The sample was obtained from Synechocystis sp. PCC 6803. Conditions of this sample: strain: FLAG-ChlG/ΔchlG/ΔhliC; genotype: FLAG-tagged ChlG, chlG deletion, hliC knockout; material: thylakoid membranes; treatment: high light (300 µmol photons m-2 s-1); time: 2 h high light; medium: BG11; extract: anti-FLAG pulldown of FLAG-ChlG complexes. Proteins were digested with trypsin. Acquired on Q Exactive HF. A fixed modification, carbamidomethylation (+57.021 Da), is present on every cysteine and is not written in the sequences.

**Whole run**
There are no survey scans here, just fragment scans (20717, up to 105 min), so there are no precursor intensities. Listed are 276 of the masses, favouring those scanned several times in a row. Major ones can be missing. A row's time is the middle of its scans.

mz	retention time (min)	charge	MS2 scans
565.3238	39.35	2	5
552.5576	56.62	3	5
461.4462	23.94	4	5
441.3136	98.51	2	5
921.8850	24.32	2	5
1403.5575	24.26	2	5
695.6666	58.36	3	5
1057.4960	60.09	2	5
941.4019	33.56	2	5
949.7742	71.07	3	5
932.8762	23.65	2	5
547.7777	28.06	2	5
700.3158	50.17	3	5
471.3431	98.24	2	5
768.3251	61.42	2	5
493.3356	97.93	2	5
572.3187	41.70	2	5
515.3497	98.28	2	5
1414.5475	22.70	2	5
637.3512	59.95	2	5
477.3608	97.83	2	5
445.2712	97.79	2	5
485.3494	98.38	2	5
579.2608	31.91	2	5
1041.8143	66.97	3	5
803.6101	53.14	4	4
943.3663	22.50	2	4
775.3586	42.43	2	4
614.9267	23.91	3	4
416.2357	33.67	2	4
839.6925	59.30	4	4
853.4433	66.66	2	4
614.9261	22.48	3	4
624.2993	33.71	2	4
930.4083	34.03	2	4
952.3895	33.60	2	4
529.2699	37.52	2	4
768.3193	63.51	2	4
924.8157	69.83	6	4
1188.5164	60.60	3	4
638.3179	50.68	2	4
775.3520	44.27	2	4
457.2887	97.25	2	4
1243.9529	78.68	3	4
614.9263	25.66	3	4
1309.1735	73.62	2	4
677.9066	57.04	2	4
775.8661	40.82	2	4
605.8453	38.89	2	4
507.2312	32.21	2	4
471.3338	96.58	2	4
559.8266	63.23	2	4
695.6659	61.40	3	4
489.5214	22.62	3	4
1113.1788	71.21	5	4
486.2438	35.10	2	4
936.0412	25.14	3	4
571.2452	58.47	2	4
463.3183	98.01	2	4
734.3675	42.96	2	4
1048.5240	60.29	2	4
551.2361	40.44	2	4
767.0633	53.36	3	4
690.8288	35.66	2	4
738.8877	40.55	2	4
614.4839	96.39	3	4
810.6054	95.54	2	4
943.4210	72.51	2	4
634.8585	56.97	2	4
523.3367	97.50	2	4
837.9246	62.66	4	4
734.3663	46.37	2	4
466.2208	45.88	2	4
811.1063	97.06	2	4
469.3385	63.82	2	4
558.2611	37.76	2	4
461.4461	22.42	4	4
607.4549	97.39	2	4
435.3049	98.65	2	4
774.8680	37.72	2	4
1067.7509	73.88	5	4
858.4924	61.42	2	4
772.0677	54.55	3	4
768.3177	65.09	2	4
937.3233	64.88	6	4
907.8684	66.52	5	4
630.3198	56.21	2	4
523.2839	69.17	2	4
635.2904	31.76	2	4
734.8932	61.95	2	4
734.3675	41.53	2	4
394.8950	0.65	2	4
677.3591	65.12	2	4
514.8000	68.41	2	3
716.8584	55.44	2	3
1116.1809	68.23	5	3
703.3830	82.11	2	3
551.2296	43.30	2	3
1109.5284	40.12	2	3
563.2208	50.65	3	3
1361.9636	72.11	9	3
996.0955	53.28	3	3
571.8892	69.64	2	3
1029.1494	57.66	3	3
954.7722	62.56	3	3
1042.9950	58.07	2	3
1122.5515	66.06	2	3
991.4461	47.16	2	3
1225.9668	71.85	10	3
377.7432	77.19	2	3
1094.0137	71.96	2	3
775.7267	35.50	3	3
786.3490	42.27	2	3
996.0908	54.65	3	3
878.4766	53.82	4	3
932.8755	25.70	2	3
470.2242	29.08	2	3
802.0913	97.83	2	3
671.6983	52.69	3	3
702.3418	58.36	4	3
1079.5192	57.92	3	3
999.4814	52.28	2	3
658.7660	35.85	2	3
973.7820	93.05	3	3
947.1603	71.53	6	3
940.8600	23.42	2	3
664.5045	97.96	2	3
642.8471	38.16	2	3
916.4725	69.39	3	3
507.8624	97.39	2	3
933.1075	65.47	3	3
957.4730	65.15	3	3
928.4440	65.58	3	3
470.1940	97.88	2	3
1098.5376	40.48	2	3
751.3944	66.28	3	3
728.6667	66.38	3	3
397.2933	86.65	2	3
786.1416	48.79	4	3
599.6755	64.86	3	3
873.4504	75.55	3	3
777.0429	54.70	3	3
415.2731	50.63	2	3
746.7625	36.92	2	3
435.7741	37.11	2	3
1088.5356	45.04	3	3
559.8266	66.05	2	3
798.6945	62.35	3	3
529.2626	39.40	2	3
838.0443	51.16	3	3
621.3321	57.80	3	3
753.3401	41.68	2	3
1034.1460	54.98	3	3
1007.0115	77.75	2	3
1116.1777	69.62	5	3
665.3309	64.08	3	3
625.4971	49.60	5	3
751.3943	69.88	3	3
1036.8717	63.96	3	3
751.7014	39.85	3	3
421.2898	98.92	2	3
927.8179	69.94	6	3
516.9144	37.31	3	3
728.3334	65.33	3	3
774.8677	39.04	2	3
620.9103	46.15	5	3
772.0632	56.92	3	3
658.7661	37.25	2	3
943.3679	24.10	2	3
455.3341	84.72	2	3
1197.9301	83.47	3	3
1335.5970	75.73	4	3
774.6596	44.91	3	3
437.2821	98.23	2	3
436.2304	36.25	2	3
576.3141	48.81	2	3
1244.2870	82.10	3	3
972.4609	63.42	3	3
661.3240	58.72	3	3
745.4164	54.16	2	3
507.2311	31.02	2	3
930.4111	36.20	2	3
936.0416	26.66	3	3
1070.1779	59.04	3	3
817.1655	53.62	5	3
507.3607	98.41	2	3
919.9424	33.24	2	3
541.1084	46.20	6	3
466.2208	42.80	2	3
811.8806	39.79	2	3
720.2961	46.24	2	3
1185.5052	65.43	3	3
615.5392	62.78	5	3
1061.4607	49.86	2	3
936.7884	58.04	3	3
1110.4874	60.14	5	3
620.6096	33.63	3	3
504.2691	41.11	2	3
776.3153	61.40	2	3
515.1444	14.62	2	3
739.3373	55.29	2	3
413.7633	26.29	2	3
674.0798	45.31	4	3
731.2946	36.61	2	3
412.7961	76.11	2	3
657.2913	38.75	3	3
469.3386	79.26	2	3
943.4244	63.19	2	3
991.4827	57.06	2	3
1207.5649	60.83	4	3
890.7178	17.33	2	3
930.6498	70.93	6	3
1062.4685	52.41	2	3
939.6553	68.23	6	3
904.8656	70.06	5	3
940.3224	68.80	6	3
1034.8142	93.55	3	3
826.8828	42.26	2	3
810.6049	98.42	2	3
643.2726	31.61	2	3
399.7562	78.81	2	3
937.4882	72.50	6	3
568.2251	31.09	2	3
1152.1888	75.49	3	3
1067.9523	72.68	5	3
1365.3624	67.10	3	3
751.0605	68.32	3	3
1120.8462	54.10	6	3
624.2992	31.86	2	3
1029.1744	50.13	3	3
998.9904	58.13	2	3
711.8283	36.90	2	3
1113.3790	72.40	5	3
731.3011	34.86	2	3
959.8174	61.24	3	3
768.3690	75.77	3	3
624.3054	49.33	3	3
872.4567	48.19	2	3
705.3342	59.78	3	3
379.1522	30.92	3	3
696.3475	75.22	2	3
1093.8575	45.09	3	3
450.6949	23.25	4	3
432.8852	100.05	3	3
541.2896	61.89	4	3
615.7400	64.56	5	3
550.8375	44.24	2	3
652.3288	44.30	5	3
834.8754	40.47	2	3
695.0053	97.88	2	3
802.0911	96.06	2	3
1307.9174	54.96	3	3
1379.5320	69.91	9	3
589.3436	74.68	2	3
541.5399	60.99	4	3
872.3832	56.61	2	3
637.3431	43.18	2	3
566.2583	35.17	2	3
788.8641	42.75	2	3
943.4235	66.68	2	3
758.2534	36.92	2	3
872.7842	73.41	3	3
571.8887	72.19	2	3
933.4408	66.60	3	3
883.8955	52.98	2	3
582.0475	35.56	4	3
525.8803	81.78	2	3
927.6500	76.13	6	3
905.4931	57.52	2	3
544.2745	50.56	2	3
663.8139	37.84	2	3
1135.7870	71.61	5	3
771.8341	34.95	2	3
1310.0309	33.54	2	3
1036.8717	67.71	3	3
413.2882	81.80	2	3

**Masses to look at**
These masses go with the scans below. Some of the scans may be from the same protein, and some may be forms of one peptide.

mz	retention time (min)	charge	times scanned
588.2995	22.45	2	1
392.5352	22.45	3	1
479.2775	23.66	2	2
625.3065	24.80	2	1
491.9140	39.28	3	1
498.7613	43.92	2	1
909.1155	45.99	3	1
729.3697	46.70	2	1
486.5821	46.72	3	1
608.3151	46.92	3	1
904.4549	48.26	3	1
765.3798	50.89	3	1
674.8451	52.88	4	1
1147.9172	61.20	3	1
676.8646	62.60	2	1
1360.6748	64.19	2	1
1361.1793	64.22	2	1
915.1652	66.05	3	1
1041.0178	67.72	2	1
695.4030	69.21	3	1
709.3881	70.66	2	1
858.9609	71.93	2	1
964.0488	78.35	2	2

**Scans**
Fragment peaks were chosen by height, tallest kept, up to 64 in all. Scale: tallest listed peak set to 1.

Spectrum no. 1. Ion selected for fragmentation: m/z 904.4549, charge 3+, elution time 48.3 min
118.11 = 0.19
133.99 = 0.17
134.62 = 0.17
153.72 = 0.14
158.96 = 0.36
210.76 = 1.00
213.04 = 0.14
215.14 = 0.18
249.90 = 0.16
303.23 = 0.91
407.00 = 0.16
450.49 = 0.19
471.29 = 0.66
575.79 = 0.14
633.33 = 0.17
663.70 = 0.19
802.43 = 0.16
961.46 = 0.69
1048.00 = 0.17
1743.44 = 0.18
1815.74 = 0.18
Interpreted peaks: 215.14 is b(2) | 471.29 is y(4) | 575.79 is b(11)++ | 802.43 is b(16)++ | 961.46 is y(8)
Peptide matches: {"TLVAYHEAGHALVGALM[+15.9949]PDYDPVQK": 0.60}
From: ATP-dependent zinc metalloprotease FtsH 3 (ftsH3, P72991), if the peptide is right

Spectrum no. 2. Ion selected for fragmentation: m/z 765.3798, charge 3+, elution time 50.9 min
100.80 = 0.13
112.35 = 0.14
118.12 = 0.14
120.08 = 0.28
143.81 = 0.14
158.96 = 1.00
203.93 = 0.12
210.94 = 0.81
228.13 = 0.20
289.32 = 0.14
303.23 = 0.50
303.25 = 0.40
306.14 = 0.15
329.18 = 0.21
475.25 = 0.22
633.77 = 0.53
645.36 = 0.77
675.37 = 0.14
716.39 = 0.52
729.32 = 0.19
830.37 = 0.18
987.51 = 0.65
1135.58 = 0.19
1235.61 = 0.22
Interpreted peaks: 120.08 is F immonium | 228.13 is b(2) | 306.14 is int. TFG | 329.18 is y(3)-NH3 | 475.25 is y(4) | 645.36 is y(6) | 716.39 is y(7) | 729.32 is b(6) | 830.37 is b(7) | 987.51 is y(10)
Peptide matches: {"VQM[+15.9949]EPQTQVTFGDVAGIEQAK as its M+2 isotope": 0.90}
From: ATP-dependent zinc metalloprotease FtsH 3 (ftsH3, P72991)

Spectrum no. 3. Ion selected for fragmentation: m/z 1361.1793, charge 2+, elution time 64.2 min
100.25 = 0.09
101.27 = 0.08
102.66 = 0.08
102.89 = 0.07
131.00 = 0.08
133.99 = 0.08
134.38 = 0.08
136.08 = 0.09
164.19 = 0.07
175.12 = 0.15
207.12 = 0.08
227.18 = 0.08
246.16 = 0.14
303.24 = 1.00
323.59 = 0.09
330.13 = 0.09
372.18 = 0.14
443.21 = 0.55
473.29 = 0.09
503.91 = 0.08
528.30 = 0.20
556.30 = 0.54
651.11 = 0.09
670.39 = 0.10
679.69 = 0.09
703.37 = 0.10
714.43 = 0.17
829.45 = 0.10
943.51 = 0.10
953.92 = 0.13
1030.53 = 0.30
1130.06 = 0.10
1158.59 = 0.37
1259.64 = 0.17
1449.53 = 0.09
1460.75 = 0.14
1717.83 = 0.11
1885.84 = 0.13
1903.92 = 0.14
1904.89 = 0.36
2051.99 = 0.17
Interpreted peaks: 175.12 is y(1) | 227.18 is int. II | 246.16 is y(2) | 330.13 is int. AEE | 372.18 is int. EEI | 443.21 is b(4) | 473.29 is y(4) | 528.30 is a(5) | 556.30 is b(5) | 714.43 is y(6) | 829.45 is y(7) | 943.51 is y(8) | 1030.53 is y(9) | 1130.06 is y(21)-H2O++ | 1158.59 is y(11) | 1259.64 is y(12) | 1717.83 is y(16) | 1903.92 is y(18)
Peptide matches: {"IAEEIIFGEEEVTTGASNDLQQVAR as its M+2 isotope": 0.99}
From: ATP-dependent zinc metalloprotease FtsH 3 (ftsH3, P72991)

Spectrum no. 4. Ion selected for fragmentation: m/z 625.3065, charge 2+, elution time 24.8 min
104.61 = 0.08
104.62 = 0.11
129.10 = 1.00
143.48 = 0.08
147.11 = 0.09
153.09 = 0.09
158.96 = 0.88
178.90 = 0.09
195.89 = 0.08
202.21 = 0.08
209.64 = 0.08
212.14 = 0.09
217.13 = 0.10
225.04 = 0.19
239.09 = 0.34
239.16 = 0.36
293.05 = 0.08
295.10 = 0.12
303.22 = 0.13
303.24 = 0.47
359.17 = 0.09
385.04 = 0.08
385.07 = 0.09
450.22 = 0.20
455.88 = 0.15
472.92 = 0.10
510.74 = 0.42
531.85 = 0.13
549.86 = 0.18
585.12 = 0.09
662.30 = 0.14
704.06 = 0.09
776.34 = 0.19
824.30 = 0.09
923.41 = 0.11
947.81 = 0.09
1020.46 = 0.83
Interpreted peaks: 129.10 is y(1)-H2O | 147.11 is y(1) | 212.14 is b(2)-H2O | 359.17 is int. PFN | 450.22 is y(4) | 510.74 is y(9)++ | 662.30 is y(6) | 776.34 is y(7) | 923.41 is y(8) | 1020.46 is y(9)
Peptide matches: {"KTPFNPDSSEK": 0.99}
From: Sll0518 protein (sll0518, Q55466)

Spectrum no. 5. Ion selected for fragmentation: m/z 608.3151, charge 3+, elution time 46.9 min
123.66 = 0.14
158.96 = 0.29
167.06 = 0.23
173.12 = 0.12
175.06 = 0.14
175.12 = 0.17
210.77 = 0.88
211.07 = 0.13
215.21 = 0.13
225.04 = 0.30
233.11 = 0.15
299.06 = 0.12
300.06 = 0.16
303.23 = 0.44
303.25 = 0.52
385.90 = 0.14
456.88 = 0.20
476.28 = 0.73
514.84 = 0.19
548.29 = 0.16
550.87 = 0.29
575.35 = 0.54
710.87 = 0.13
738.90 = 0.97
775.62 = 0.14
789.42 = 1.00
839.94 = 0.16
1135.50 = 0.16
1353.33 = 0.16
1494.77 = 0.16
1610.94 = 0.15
Interpreted peaks: 175.12 is y(1) | 476.28 is y(4) | 575.35 is y(5) | 738.90 is y(13)++ | 789.42 is y(14)++ | 839.94 is y(15)++ | 1135.50 is b(11)
Peptide matches: {"SGTTGERPFSDIVTSIR": 0.90}
From: Cytochrome b559 subunit alpha (psbE, P09190)

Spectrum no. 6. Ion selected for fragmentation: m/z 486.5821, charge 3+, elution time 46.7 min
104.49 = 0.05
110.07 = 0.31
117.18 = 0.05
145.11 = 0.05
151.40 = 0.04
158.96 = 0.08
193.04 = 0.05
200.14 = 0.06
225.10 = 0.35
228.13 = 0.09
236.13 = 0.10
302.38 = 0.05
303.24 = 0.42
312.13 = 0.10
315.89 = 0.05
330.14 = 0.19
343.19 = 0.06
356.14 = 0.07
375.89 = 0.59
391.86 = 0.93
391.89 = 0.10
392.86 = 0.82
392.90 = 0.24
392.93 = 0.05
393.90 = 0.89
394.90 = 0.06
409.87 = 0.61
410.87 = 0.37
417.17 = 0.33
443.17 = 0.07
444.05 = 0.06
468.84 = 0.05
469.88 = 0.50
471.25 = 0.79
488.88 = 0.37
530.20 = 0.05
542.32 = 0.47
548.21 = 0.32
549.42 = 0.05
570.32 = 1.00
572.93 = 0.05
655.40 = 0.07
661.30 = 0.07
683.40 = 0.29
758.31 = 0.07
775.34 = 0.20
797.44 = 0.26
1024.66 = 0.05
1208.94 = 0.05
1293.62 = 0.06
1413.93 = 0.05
Interpreted peaks: 110.07 is H immonium | 236.13 is b(3)++ | 312.13 is y(3)-H2O | 330.14 is y(3) | 343.19 is b(2) | 356.14 is int. MSH | 417.17 is y(4) | 443.17 is int. MSHS | 471.25 is b(3) | 530.20 is y(5)-H2O | 542.32 is a(4) | 548.21 is y(5) | 570.32 is b(4) | 655.40 is a(5) | 661.30 is y(6) | 683.40 is b(5) | 758.31 is y(7)-NH3 | 775.34 is y(7) | 797.44 is b(6)
Peptide matches: {"RWQVINIMSHSS": 0.99}
From: Small ribosomal subunit protein uS17 (rpsQ, P73311)

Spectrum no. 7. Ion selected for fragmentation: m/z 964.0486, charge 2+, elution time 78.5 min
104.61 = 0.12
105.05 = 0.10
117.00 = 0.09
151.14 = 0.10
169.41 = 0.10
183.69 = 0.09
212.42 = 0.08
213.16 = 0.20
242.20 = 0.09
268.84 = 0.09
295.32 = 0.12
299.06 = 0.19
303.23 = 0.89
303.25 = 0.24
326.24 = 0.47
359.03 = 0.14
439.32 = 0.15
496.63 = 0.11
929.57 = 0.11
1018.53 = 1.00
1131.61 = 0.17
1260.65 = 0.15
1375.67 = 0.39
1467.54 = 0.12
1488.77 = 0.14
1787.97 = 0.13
Interpreted peaks: 213.16 is b(2) | 326.24 is b(3) | 439.32 is b(4) | 1018.53 is y(9) | 1131.61 is y(10) | 1260.65 is y(11) | 1375.67 is y(12) | 1488.77 is y(13)
Peptide matches: {"VLLILDEIPENVFLSGR": 0.90}
From: Large ribosomal subunit protein uL4 (rplD, P73319)

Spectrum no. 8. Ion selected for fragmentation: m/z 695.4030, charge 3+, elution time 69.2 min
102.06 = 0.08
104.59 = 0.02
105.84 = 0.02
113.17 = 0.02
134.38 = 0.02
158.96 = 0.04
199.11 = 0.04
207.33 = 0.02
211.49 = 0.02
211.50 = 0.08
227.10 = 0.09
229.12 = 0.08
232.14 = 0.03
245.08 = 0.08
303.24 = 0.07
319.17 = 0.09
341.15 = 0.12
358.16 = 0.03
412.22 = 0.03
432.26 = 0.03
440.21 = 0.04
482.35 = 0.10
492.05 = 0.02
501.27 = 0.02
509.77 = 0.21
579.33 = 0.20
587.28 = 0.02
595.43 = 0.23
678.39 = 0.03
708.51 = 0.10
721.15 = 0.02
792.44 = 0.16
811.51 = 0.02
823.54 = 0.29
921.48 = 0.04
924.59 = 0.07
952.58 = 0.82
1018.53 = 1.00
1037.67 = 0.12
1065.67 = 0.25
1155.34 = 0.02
Interpreted peaks: 102.06 is E immonium | 199.11 is int. PE-CO | 227.10 is int. PE | 229.12 is int. LD | 232.14 is y(2) | 245.08 is int. DE | 319.17 is y(3) | 341.15 is int. PEN | 358.16 is int. LDE | 432.26 is y(4) | 440.21 is int. PENV | 482.35 is b(4) | 509.77 is y(9)++ | 579.33 is y(5) | 587.28 is int. PENVF | 595.43 is b(5) | 678.39 is y(6) | 708.51 is b(6) | 792.44 is y(7) | 823.54 is b(7) | 921.48 is y(8) | 924.59 is a(8) | 952.58 is b(8) | 1018.53 is y(9) | 1037.67 is a(9) | 1065.67 is b(9)
Peptide matches: {"RVLLILDEIPENVFLSGR as its M+1 isotope": 0.99}
From: Large ribosomal subunit protein uL4 (rplD, P73319)

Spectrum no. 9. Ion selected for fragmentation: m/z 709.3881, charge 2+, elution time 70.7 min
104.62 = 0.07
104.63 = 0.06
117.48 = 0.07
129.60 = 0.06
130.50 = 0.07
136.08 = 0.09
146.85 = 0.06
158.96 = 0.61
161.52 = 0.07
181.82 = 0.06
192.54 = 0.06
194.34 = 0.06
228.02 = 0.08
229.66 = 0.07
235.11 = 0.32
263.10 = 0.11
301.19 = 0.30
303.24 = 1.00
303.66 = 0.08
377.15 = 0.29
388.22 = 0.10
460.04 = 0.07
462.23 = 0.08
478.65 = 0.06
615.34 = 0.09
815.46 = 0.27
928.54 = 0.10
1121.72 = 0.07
Interpreted peaks: 235.11 is a(2) | 263.10 is b(2) | 301.19 is y(3) | 377.15 is b(3) | 388.22 is y(4) | 615.34 is y(6) | 815.46 is y(8) | 928.54 is y(9)
Peptide matches: {"DFNLLSLNLSPGK": 0.99}
From: Slr1552 protein (slr1552, P73446)

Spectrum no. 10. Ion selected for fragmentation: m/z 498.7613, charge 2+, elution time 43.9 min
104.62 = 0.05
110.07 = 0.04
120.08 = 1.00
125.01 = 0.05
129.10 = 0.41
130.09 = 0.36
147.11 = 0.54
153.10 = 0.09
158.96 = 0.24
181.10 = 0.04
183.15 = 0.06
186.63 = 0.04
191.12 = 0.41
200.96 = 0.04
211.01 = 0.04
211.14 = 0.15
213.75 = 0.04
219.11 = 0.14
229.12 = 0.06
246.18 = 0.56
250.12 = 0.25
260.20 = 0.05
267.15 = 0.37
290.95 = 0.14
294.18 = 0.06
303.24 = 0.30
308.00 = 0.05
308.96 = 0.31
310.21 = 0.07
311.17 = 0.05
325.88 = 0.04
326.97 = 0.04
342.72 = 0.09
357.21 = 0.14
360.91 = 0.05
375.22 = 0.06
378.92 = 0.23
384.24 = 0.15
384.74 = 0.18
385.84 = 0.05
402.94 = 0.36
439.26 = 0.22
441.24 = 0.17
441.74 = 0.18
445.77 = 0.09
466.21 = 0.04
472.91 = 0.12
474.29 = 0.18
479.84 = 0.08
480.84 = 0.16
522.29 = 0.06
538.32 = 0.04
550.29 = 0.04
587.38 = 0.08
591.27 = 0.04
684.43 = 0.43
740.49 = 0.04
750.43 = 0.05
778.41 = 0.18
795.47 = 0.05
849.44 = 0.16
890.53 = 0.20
Interpreted peaks: 120.08 is F immonium | 129.10 is y(1)-H2O | 130.09 is y(1)-NH3 | 147.11 is y(1) | 191.12 is a(2) | 219.11 is b(2) | 260.20 is y(2) | 778.41 is y(7) | 849.44 is y(8)
Peptide matches: {"FAGNAFELK": 0.65}
From: Slr1552 protein (slr1552, P73446), if the peptide is right

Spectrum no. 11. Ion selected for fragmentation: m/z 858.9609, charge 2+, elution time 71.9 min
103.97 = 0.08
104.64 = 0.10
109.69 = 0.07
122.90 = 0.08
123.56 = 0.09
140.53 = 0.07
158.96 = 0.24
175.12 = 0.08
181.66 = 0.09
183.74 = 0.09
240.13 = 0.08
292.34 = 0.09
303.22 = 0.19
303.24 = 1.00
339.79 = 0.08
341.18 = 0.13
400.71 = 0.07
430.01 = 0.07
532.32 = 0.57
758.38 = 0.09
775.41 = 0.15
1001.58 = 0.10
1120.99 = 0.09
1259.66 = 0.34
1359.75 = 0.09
Interpreted peaks: 175.12 is y(1) | 240.13 is b(3)-H2O | 341.18 is b(4)-H2O | 532.32 is y(4) | 758.38 is y(6)-NH3 | 775.41 is y(6) | 1001.58 is y(8) | 1259.66 is y(10)
Peptide matches: {"GTVTVEELLQDPLFR": 0.90}
From: Slr1552 protein (slr1552, P73446)

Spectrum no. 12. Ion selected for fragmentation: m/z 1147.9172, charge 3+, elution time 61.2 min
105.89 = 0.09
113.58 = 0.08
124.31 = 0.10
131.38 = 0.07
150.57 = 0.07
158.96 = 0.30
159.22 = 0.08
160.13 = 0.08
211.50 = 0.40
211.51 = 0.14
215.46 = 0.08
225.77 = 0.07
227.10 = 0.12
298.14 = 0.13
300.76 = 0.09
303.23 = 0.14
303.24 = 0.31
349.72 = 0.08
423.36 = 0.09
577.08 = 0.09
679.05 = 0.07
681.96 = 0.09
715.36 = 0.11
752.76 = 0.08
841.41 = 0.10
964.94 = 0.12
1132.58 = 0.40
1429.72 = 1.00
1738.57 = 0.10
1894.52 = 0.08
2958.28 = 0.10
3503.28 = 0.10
Interpreted peaks: 298.14 is int. PEA | 715.36 is y(14)++ | 1132.58 is y(11) | 1429.72 is y(14)
Peptide matches: {"KTPETDLLETNVAAADDLIPEAPANTTLDTTAK as its M+2 isotope": 0.60}
From: Sll0518 protein (sll0518, Q55466), if the peptide is right

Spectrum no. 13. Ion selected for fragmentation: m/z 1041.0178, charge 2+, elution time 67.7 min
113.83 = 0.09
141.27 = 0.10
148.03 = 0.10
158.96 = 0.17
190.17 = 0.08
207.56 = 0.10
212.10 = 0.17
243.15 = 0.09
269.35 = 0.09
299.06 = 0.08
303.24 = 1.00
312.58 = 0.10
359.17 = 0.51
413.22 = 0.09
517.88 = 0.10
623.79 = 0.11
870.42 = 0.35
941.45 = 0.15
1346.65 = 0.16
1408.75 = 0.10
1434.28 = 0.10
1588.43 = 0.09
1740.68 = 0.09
Interpreted peaks: 870.42 is y(8) | 941.45 is y(9) | 1346.65 is y(12)
Peptide matches: {"YLPNFVYLEAPIGEDPDK as its M+1 isotope": 0.60}
From: HrEpiB (sll0576, P74729), if the peptide is right

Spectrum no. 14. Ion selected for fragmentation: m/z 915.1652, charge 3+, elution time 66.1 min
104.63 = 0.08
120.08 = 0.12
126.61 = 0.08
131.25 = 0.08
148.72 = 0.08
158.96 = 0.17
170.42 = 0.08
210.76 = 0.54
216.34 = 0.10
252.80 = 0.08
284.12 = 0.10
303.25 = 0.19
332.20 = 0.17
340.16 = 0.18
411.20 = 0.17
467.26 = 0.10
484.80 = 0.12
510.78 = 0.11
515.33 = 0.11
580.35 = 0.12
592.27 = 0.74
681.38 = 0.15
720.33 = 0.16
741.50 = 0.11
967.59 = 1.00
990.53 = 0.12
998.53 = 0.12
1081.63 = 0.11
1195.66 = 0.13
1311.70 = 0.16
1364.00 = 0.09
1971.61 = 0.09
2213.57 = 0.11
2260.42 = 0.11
Interpreted peaks: 284.12 is b(3) | 467.26 is int. PPGSK | 515.33 is y(4) | 741.50 is y(6) | 967.59 is y(8) | 1081.63 is y(9) | 1195.66 is y(10)
Peptide matches: {"DAPPGSKPQTVQLLDNNPELLNLLR as its M+1 isotope": 0.90}
From: ATP-dependent zinc metalloprotease FtsH 1 (ftsH1, P73179)

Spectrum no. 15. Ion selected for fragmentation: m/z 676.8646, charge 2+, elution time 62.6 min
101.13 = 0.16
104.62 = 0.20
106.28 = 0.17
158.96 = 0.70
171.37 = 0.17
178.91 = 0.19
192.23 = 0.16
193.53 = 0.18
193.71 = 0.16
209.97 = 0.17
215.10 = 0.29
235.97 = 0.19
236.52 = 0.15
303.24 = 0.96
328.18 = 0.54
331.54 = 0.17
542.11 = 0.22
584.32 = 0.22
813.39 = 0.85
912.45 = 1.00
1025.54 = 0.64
Interpreted peaks: 215.10 is b(2) | 328.18 is b(3) | 584.32 is y(4) | 813.39 is y(6) | 912.45 is y(7) | 1025.54 is y(8)
Peptide matches: {"VDLLVNDFVYR": 0.99}
From: HrEpiB (sll0576, P74729)

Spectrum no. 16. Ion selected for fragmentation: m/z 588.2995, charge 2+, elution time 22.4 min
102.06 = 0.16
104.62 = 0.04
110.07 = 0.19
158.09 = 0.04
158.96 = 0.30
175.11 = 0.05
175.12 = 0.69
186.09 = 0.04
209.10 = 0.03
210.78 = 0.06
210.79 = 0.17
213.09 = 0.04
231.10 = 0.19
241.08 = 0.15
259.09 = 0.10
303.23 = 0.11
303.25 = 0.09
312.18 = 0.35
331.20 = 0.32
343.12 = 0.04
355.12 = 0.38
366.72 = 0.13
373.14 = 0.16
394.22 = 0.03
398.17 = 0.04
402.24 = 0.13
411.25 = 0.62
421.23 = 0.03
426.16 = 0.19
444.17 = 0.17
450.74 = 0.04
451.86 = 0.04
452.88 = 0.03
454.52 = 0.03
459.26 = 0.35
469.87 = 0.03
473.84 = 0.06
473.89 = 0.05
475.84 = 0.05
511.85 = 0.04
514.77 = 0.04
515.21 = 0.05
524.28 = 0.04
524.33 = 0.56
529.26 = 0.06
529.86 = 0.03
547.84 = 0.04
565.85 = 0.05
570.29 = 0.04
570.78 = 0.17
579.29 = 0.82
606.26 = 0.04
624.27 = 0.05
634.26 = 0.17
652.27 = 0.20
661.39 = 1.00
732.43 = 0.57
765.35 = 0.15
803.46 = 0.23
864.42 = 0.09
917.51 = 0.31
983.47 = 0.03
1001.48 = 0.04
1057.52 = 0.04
Interpreted peaks: 102.06 is a(1) | 110.07 is H immonium | 158.09 is y(1)-NH3 | 175.12 is y(1) | 186.09 is int. NA | 209.10 is int. AH | 231.10 is a(2) | 241.08 is b(2)-H2O | 259.09 is b(2) | 312.18 is y(2) | 331.20 is y(5)++ | 355.12 is b(3)-H2O | 366.72 is y(6)++ | 373.14 is b(3) | 394.22 is y(3)-NH3 | 402.24 is y(7)++ | 411.25 is y(3) | 426.16 is b(4)-H2O | 444.17 is b(4) | 450.74 is y(8)-NH3++ | 459.26 is y(8)++ | 514.77 is y(9)-H2O++ | 515.21 is b(5) | 524.33 is y(4) | 579.29 is p-H2O++ | 624.27 is a(6) | 634.26 is b(6)-H2O | 652.27 is b(6) | 661.39 is y(5) | 732.43 is y(6) | 765.35 is b(7) | 803.46 is y(7) | 864.42 is b(8) | 917.51 is y(8) | 983.47 is b(9)-H2O | 1001.48 is b(9)
Peptide matches: {"EENAAHIVHR": 0.99}
From: Large ribosomal subunit protein uL4 (rplD, P73319)

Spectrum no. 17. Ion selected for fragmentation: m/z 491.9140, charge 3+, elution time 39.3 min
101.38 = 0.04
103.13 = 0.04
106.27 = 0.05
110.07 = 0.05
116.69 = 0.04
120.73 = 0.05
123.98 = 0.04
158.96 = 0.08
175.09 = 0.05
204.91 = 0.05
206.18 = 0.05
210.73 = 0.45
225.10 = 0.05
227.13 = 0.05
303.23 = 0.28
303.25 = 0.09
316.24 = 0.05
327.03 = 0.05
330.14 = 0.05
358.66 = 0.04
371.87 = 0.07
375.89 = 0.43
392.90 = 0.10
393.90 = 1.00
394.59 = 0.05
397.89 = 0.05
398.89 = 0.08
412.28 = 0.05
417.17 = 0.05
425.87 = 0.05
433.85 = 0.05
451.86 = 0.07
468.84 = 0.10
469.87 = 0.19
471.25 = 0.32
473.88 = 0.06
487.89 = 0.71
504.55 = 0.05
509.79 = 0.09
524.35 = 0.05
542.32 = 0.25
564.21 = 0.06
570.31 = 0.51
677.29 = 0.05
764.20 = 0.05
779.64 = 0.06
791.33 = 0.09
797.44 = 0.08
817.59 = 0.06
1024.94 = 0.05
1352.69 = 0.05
Relative to scan 6, this peptide measures about 16.00 Da heavier. The peaks in common include scan 6's b(3), b(4), b(6), y(3) and y(4). Shifted by that mass: that scan's y(5) to 564.21, y(6) to 677.29, y(7) to 791.33.
Interpreted peaks: 110.07 is H immonium | 330.14 is y(3) | 417.17 is y(4) | 471.25 is b(3) | 542.32 is a(4) | 564.21 is y(5) | 570.31 is b(4) | 677.29 is y(6) | 791.33 is y(7) | 797.44 is b(6)
Peptide matches: {"RWQVINIM[+15.9949]SHSS": 0.99}
From: Small ribosomal subunit protein uS17 (rpsQ, P73311)

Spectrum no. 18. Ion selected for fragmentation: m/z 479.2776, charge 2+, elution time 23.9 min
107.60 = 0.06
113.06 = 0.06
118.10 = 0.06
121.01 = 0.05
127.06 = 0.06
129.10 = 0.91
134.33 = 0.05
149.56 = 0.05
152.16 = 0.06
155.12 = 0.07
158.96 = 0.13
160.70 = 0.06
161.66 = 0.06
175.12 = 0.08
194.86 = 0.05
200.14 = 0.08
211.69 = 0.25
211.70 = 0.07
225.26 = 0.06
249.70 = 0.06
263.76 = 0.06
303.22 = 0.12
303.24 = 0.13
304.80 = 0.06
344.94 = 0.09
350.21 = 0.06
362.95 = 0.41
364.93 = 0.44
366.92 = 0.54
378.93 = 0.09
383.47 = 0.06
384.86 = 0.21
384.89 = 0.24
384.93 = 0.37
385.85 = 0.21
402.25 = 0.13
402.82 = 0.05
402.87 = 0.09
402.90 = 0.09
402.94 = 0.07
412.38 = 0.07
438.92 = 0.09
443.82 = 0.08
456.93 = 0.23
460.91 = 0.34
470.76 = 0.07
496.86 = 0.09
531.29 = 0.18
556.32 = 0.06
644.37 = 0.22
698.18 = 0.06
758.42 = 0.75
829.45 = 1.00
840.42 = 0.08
Interpreted peaks: 175.12 is y(1) | 200.14 is b(2) | 402.25 is y(3) | 470.76 is p-NH3++ | 531.29 is y(4) | 644.37 is y(5) | 758.42 is y(6) | 829.45 is y(7)
Peptide matches: {"KANIEINR": 0.99}
From: Large ribosomal subunit protein bL20 (rplT, P48957)

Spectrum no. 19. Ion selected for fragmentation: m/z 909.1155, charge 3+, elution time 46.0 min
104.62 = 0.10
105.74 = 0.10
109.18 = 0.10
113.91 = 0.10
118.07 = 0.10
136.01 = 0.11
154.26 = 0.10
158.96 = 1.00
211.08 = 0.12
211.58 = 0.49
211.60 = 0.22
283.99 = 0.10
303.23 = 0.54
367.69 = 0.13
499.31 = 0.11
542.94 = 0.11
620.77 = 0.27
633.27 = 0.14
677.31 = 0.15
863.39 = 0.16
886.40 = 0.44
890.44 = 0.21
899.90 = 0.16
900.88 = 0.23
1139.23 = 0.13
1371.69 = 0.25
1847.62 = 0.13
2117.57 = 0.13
Interpreted peaks: 620.77 is b(10)++ | 633.27 is b(5)-NH3 | 677.31 is b(11)++ | 1371.69 is y(11)
Peptide matches: {"SYENRPNNQHLPLIWSDQPPYR as its M+1 isotope": 0.60}
From: Sll0518 protein (sll0518, Q55466), if the peptide is right

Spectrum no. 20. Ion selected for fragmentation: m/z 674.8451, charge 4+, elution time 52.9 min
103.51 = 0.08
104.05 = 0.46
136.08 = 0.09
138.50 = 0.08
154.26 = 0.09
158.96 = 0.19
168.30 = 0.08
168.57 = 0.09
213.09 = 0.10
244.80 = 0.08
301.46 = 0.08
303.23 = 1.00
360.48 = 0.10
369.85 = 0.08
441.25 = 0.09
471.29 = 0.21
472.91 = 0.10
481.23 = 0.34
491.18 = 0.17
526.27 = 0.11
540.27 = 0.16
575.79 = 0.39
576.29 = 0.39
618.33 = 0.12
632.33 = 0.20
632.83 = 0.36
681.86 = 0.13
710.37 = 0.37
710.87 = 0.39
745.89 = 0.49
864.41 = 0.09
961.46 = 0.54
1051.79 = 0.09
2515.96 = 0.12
Interpreted peaks: 104.05 is M immonium | 136.08 is Y immonium | 213.09 is int. PD | 471.29 is y(4) | 481.23 is y(8)++ | 491.18 is int. PDYD | 540.27 is b(10)++ | 575.79 is b(11)++ | 576.29 is b(11)++ M+1 | 632.33 is b(12)++ | 632.83 is b(12)++ M+1 | 681.86 is b(13)++ | 710.37 is b(14)++ | 710.87 is b(14)++ M+1 | 745.89 is b(15)++ | 864.41 is y(7) | 961.46 is y(8)
Peptide matches: {"TLVAYHEAGHALVGALMPDYDPVQK as its M+1 isotope": 0.90}
From: ATP-dependent zinc metalloprotease FtsH 3 (ftsH3, P72991)

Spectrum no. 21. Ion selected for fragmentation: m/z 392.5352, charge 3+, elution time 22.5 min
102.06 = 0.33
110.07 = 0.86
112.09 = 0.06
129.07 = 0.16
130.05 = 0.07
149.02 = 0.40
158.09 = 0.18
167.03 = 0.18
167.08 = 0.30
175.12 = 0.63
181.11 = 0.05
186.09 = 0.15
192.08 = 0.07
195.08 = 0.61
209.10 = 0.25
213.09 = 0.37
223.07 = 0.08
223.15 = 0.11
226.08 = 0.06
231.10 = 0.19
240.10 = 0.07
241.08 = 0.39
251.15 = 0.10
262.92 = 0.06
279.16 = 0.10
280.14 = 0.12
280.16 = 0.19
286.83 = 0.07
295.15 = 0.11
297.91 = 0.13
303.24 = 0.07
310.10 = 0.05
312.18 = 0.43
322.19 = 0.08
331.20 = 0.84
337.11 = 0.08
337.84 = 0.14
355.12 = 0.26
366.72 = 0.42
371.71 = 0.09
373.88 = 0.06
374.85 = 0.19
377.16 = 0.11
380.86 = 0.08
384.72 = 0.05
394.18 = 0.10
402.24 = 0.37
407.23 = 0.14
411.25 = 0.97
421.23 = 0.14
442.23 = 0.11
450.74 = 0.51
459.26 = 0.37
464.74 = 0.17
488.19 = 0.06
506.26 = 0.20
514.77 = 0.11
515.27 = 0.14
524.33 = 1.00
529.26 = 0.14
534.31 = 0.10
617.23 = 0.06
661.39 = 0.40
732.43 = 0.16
The same neutral mass as scan 16, at another charge and at about the same time. Shared peaks include scan 16's y(3), y(4), y(5), y(5)++, y(6), y(6)++, y(7)++ and y(8)++.
Interpreted peaks: 102.06 is a(1) | 110.07 is H immonium | 112.09 is R-NH3 immonium | 158.09 is y(1)-NH3 | 175.12 is y(1) | 181.11 is int. AH-CO | 186.09 is int. NA | 209.10 is int. AH | 223.15 is int. HI-CO | 231.10 is a(2) | 241.08 is b(2)-H2O | 251.15 is int. HI | 280.14 is int. AAH | 295.15 is y(2)-NH3 | 312.18 is y(2) | 322.19 is int. AHI | 331.20 is y(5)++ | 355.12 is b(3)-H2O | 366.72 is y(6)++ | 394.18 is int. NAAH | 402.24 is y(7)++ | 411.25 is y(3) | 450.74 is y(8)-NH3++ | 459.26 is y(8)++ | 514.77 is y(9)-H2O++ | 515.27 is y(9)-NH3++ | 524.33 is y(4) | 661.39 is y(5) | 732.43 is y(6)
Peptide matches: {"EENAAHIVHR": 0.99}
From: Large ribosomal subunit protein uL4 (rplD, P73319)

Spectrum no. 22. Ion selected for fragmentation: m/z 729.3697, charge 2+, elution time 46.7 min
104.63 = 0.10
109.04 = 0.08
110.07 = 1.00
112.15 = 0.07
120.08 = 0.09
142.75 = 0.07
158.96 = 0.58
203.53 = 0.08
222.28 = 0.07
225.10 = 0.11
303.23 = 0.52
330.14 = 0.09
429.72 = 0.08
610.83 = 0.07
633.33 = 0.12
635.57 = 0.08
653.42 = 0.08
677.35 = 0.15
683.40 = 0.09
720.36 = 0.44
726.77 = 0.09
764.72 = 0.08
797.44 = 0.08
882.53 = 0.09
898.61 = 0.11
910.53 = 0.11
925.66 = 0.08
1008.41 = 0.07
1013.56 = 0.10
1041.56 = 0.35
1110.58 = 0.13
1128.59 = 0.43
The same neutral mass as scan 6, at another charge and at about the same time. Shared peaks include that scan's b(5), b(6) and y(3).
Interpreted peaks: 110.07 is H immonium | 225.10 is int. SH | 330.14 is y(3) | 633.33 is b(10)++ | 683.40 is b(5) | 720.36 is p-H2O++ | 797.44 is b(6) | 882.53 is a(7) | 910.53 is b(7) | 1013.56 is a(8) | 1041.56 is b(8) | 1110.58 is b(9)-H2O | 1128.59 is b(9)
Peptide matches: {"RWQVINIMSHSS": 0.99}
From: Small ribosomal subunit protein uS17 (rpsQ, P73311)

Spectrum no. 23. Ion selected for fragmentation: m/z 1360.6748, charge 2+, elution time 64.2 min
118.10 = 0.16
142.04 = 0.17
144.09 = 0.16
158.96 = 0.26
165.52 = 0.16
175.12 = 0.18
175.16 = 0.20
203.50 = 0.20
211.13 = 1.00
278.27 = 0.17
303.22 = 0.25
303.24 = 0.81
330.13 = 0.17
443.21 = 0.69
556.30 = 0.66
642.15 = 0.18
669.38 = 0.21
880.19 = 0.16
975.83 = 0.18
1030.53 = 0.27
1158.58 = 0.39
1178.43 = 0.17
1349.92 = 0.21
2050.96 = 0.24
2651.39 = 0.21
Interpreted peaks: 175.12 is y(1) | 330.13 is int. AEE | 443.21 is b(4) | 556.30 is b(5) | 669.38 is b(6) | 1030.53 is y(9) | 1158.58 is y(11) | 2050.96 is y(19)
Peptide matches: {"IAEEIIFGEEEVTTGASNDLQQVAR as its M+1 isotope": 0.90}
From: ATP-dependent zinc metalloprotease FtsH 3 (ftsH3, P72991)

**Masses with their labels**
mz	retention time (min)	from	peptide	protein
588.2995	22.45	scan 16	EENAAHIVHR	rplD
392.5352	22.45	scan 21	EENAAHIVHR	rplD
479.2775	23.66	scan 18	KANIEINR	rplT
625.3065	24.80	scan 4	KTPFNPDSSEK	Sll0518 protein (Q55466)
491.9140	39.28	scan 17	RWQVINIM[+15.9949]SHSS	rpsQ
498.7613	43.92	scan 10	FAGNAFELK (uncertain)	Slr1552 protein (P73446), if the peptide is right
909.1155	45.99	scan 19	SYENRPNNQHLPLIWSDQPPYR as its M+1 isotope (uncertain)	Sll0518 protein (Q55466), if the peptide is right
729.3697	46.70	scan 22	RWQVINIMSHSS	rpsQ
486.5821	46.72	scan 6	RWQVINIMSHSS	rpsQ
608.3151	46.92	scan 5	SGTTGERPFSDIVTSIR	psbE
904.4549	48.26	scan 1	TLVAYHEAGHALVGALM[+15.9949]PDYDPVQK (uncertain)	ftsH3, if the peptide is right
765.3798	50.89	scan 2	VQM[+15.9949]EPQTQVTFGDVAGIEQAK as its M+2 isotope	ftsH3
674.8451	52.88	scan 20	TLVAYHEAGHALVGALMPDYDPVQK as its M+1 isotope	ftsH3
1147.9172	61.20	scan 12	KTPETDLLETNVAAADDLIPEAPANTTLDTTAK as its M+2 isotope (uncertain)	Sll0518 protein (Q55466), if the peptide is right
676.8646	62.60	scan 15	VDLLVNDFVYR	HrEpiB (P74729)
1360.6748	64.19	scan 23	IAEEIIFGEEEVTTGASNDLQQVAR as its M+1 isotope	ftsH3
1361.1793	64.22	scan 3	IAEEIIFGEEEVTTGASNDLQQVAR as its M+2 isotope	ftsH3
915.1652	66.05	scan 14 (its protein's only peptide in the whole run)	DAPPGSKPQTVQLLDNNPELLNLLR as its M+1 isotope	ftsH1 (rests on one peptide)
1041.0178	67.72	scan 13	YLPNFVYLEAPIGEDPDK as its M+1 isotope (uncertain)	HrEpiB (P74729), if the peptide is right
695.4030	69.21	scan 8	RVLLILDEIPENVFLSGR as its M+1 isotope	rplD
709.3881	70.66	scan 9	DFNLLSLNLSPGK	Slr1552 protein (P73446)
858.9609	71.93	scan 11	GTVTVEELLQDPLFR	Slr1552 protein (P73446)
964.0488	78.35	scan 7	VLLILDEIPENVFLSGR	rplD

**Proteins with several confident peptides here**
- Scans 2, 3, 20 and 23: 3 peptides of ATP-dependent zinc metalloprotease FtsH 3 (ftsH3, P72991). These scans cover residues 150-170, 418-442 and 486-510 of its 616 residues. Scan 1 may belong here too.
- Scans 7, 8, 16 and 21: 3 peptides of Large ribosomal subunit protein uL4 (rplD, P73319). These scans cover residues 26-35 and 153-170 of its 210 residues.
- Scans 9 and 11: 2 peptides of Slr1552 protein (slr1552, P73446). These scans cover residues 553-567 and 788-800 of its 844 residues. Scan 10 may belong here too.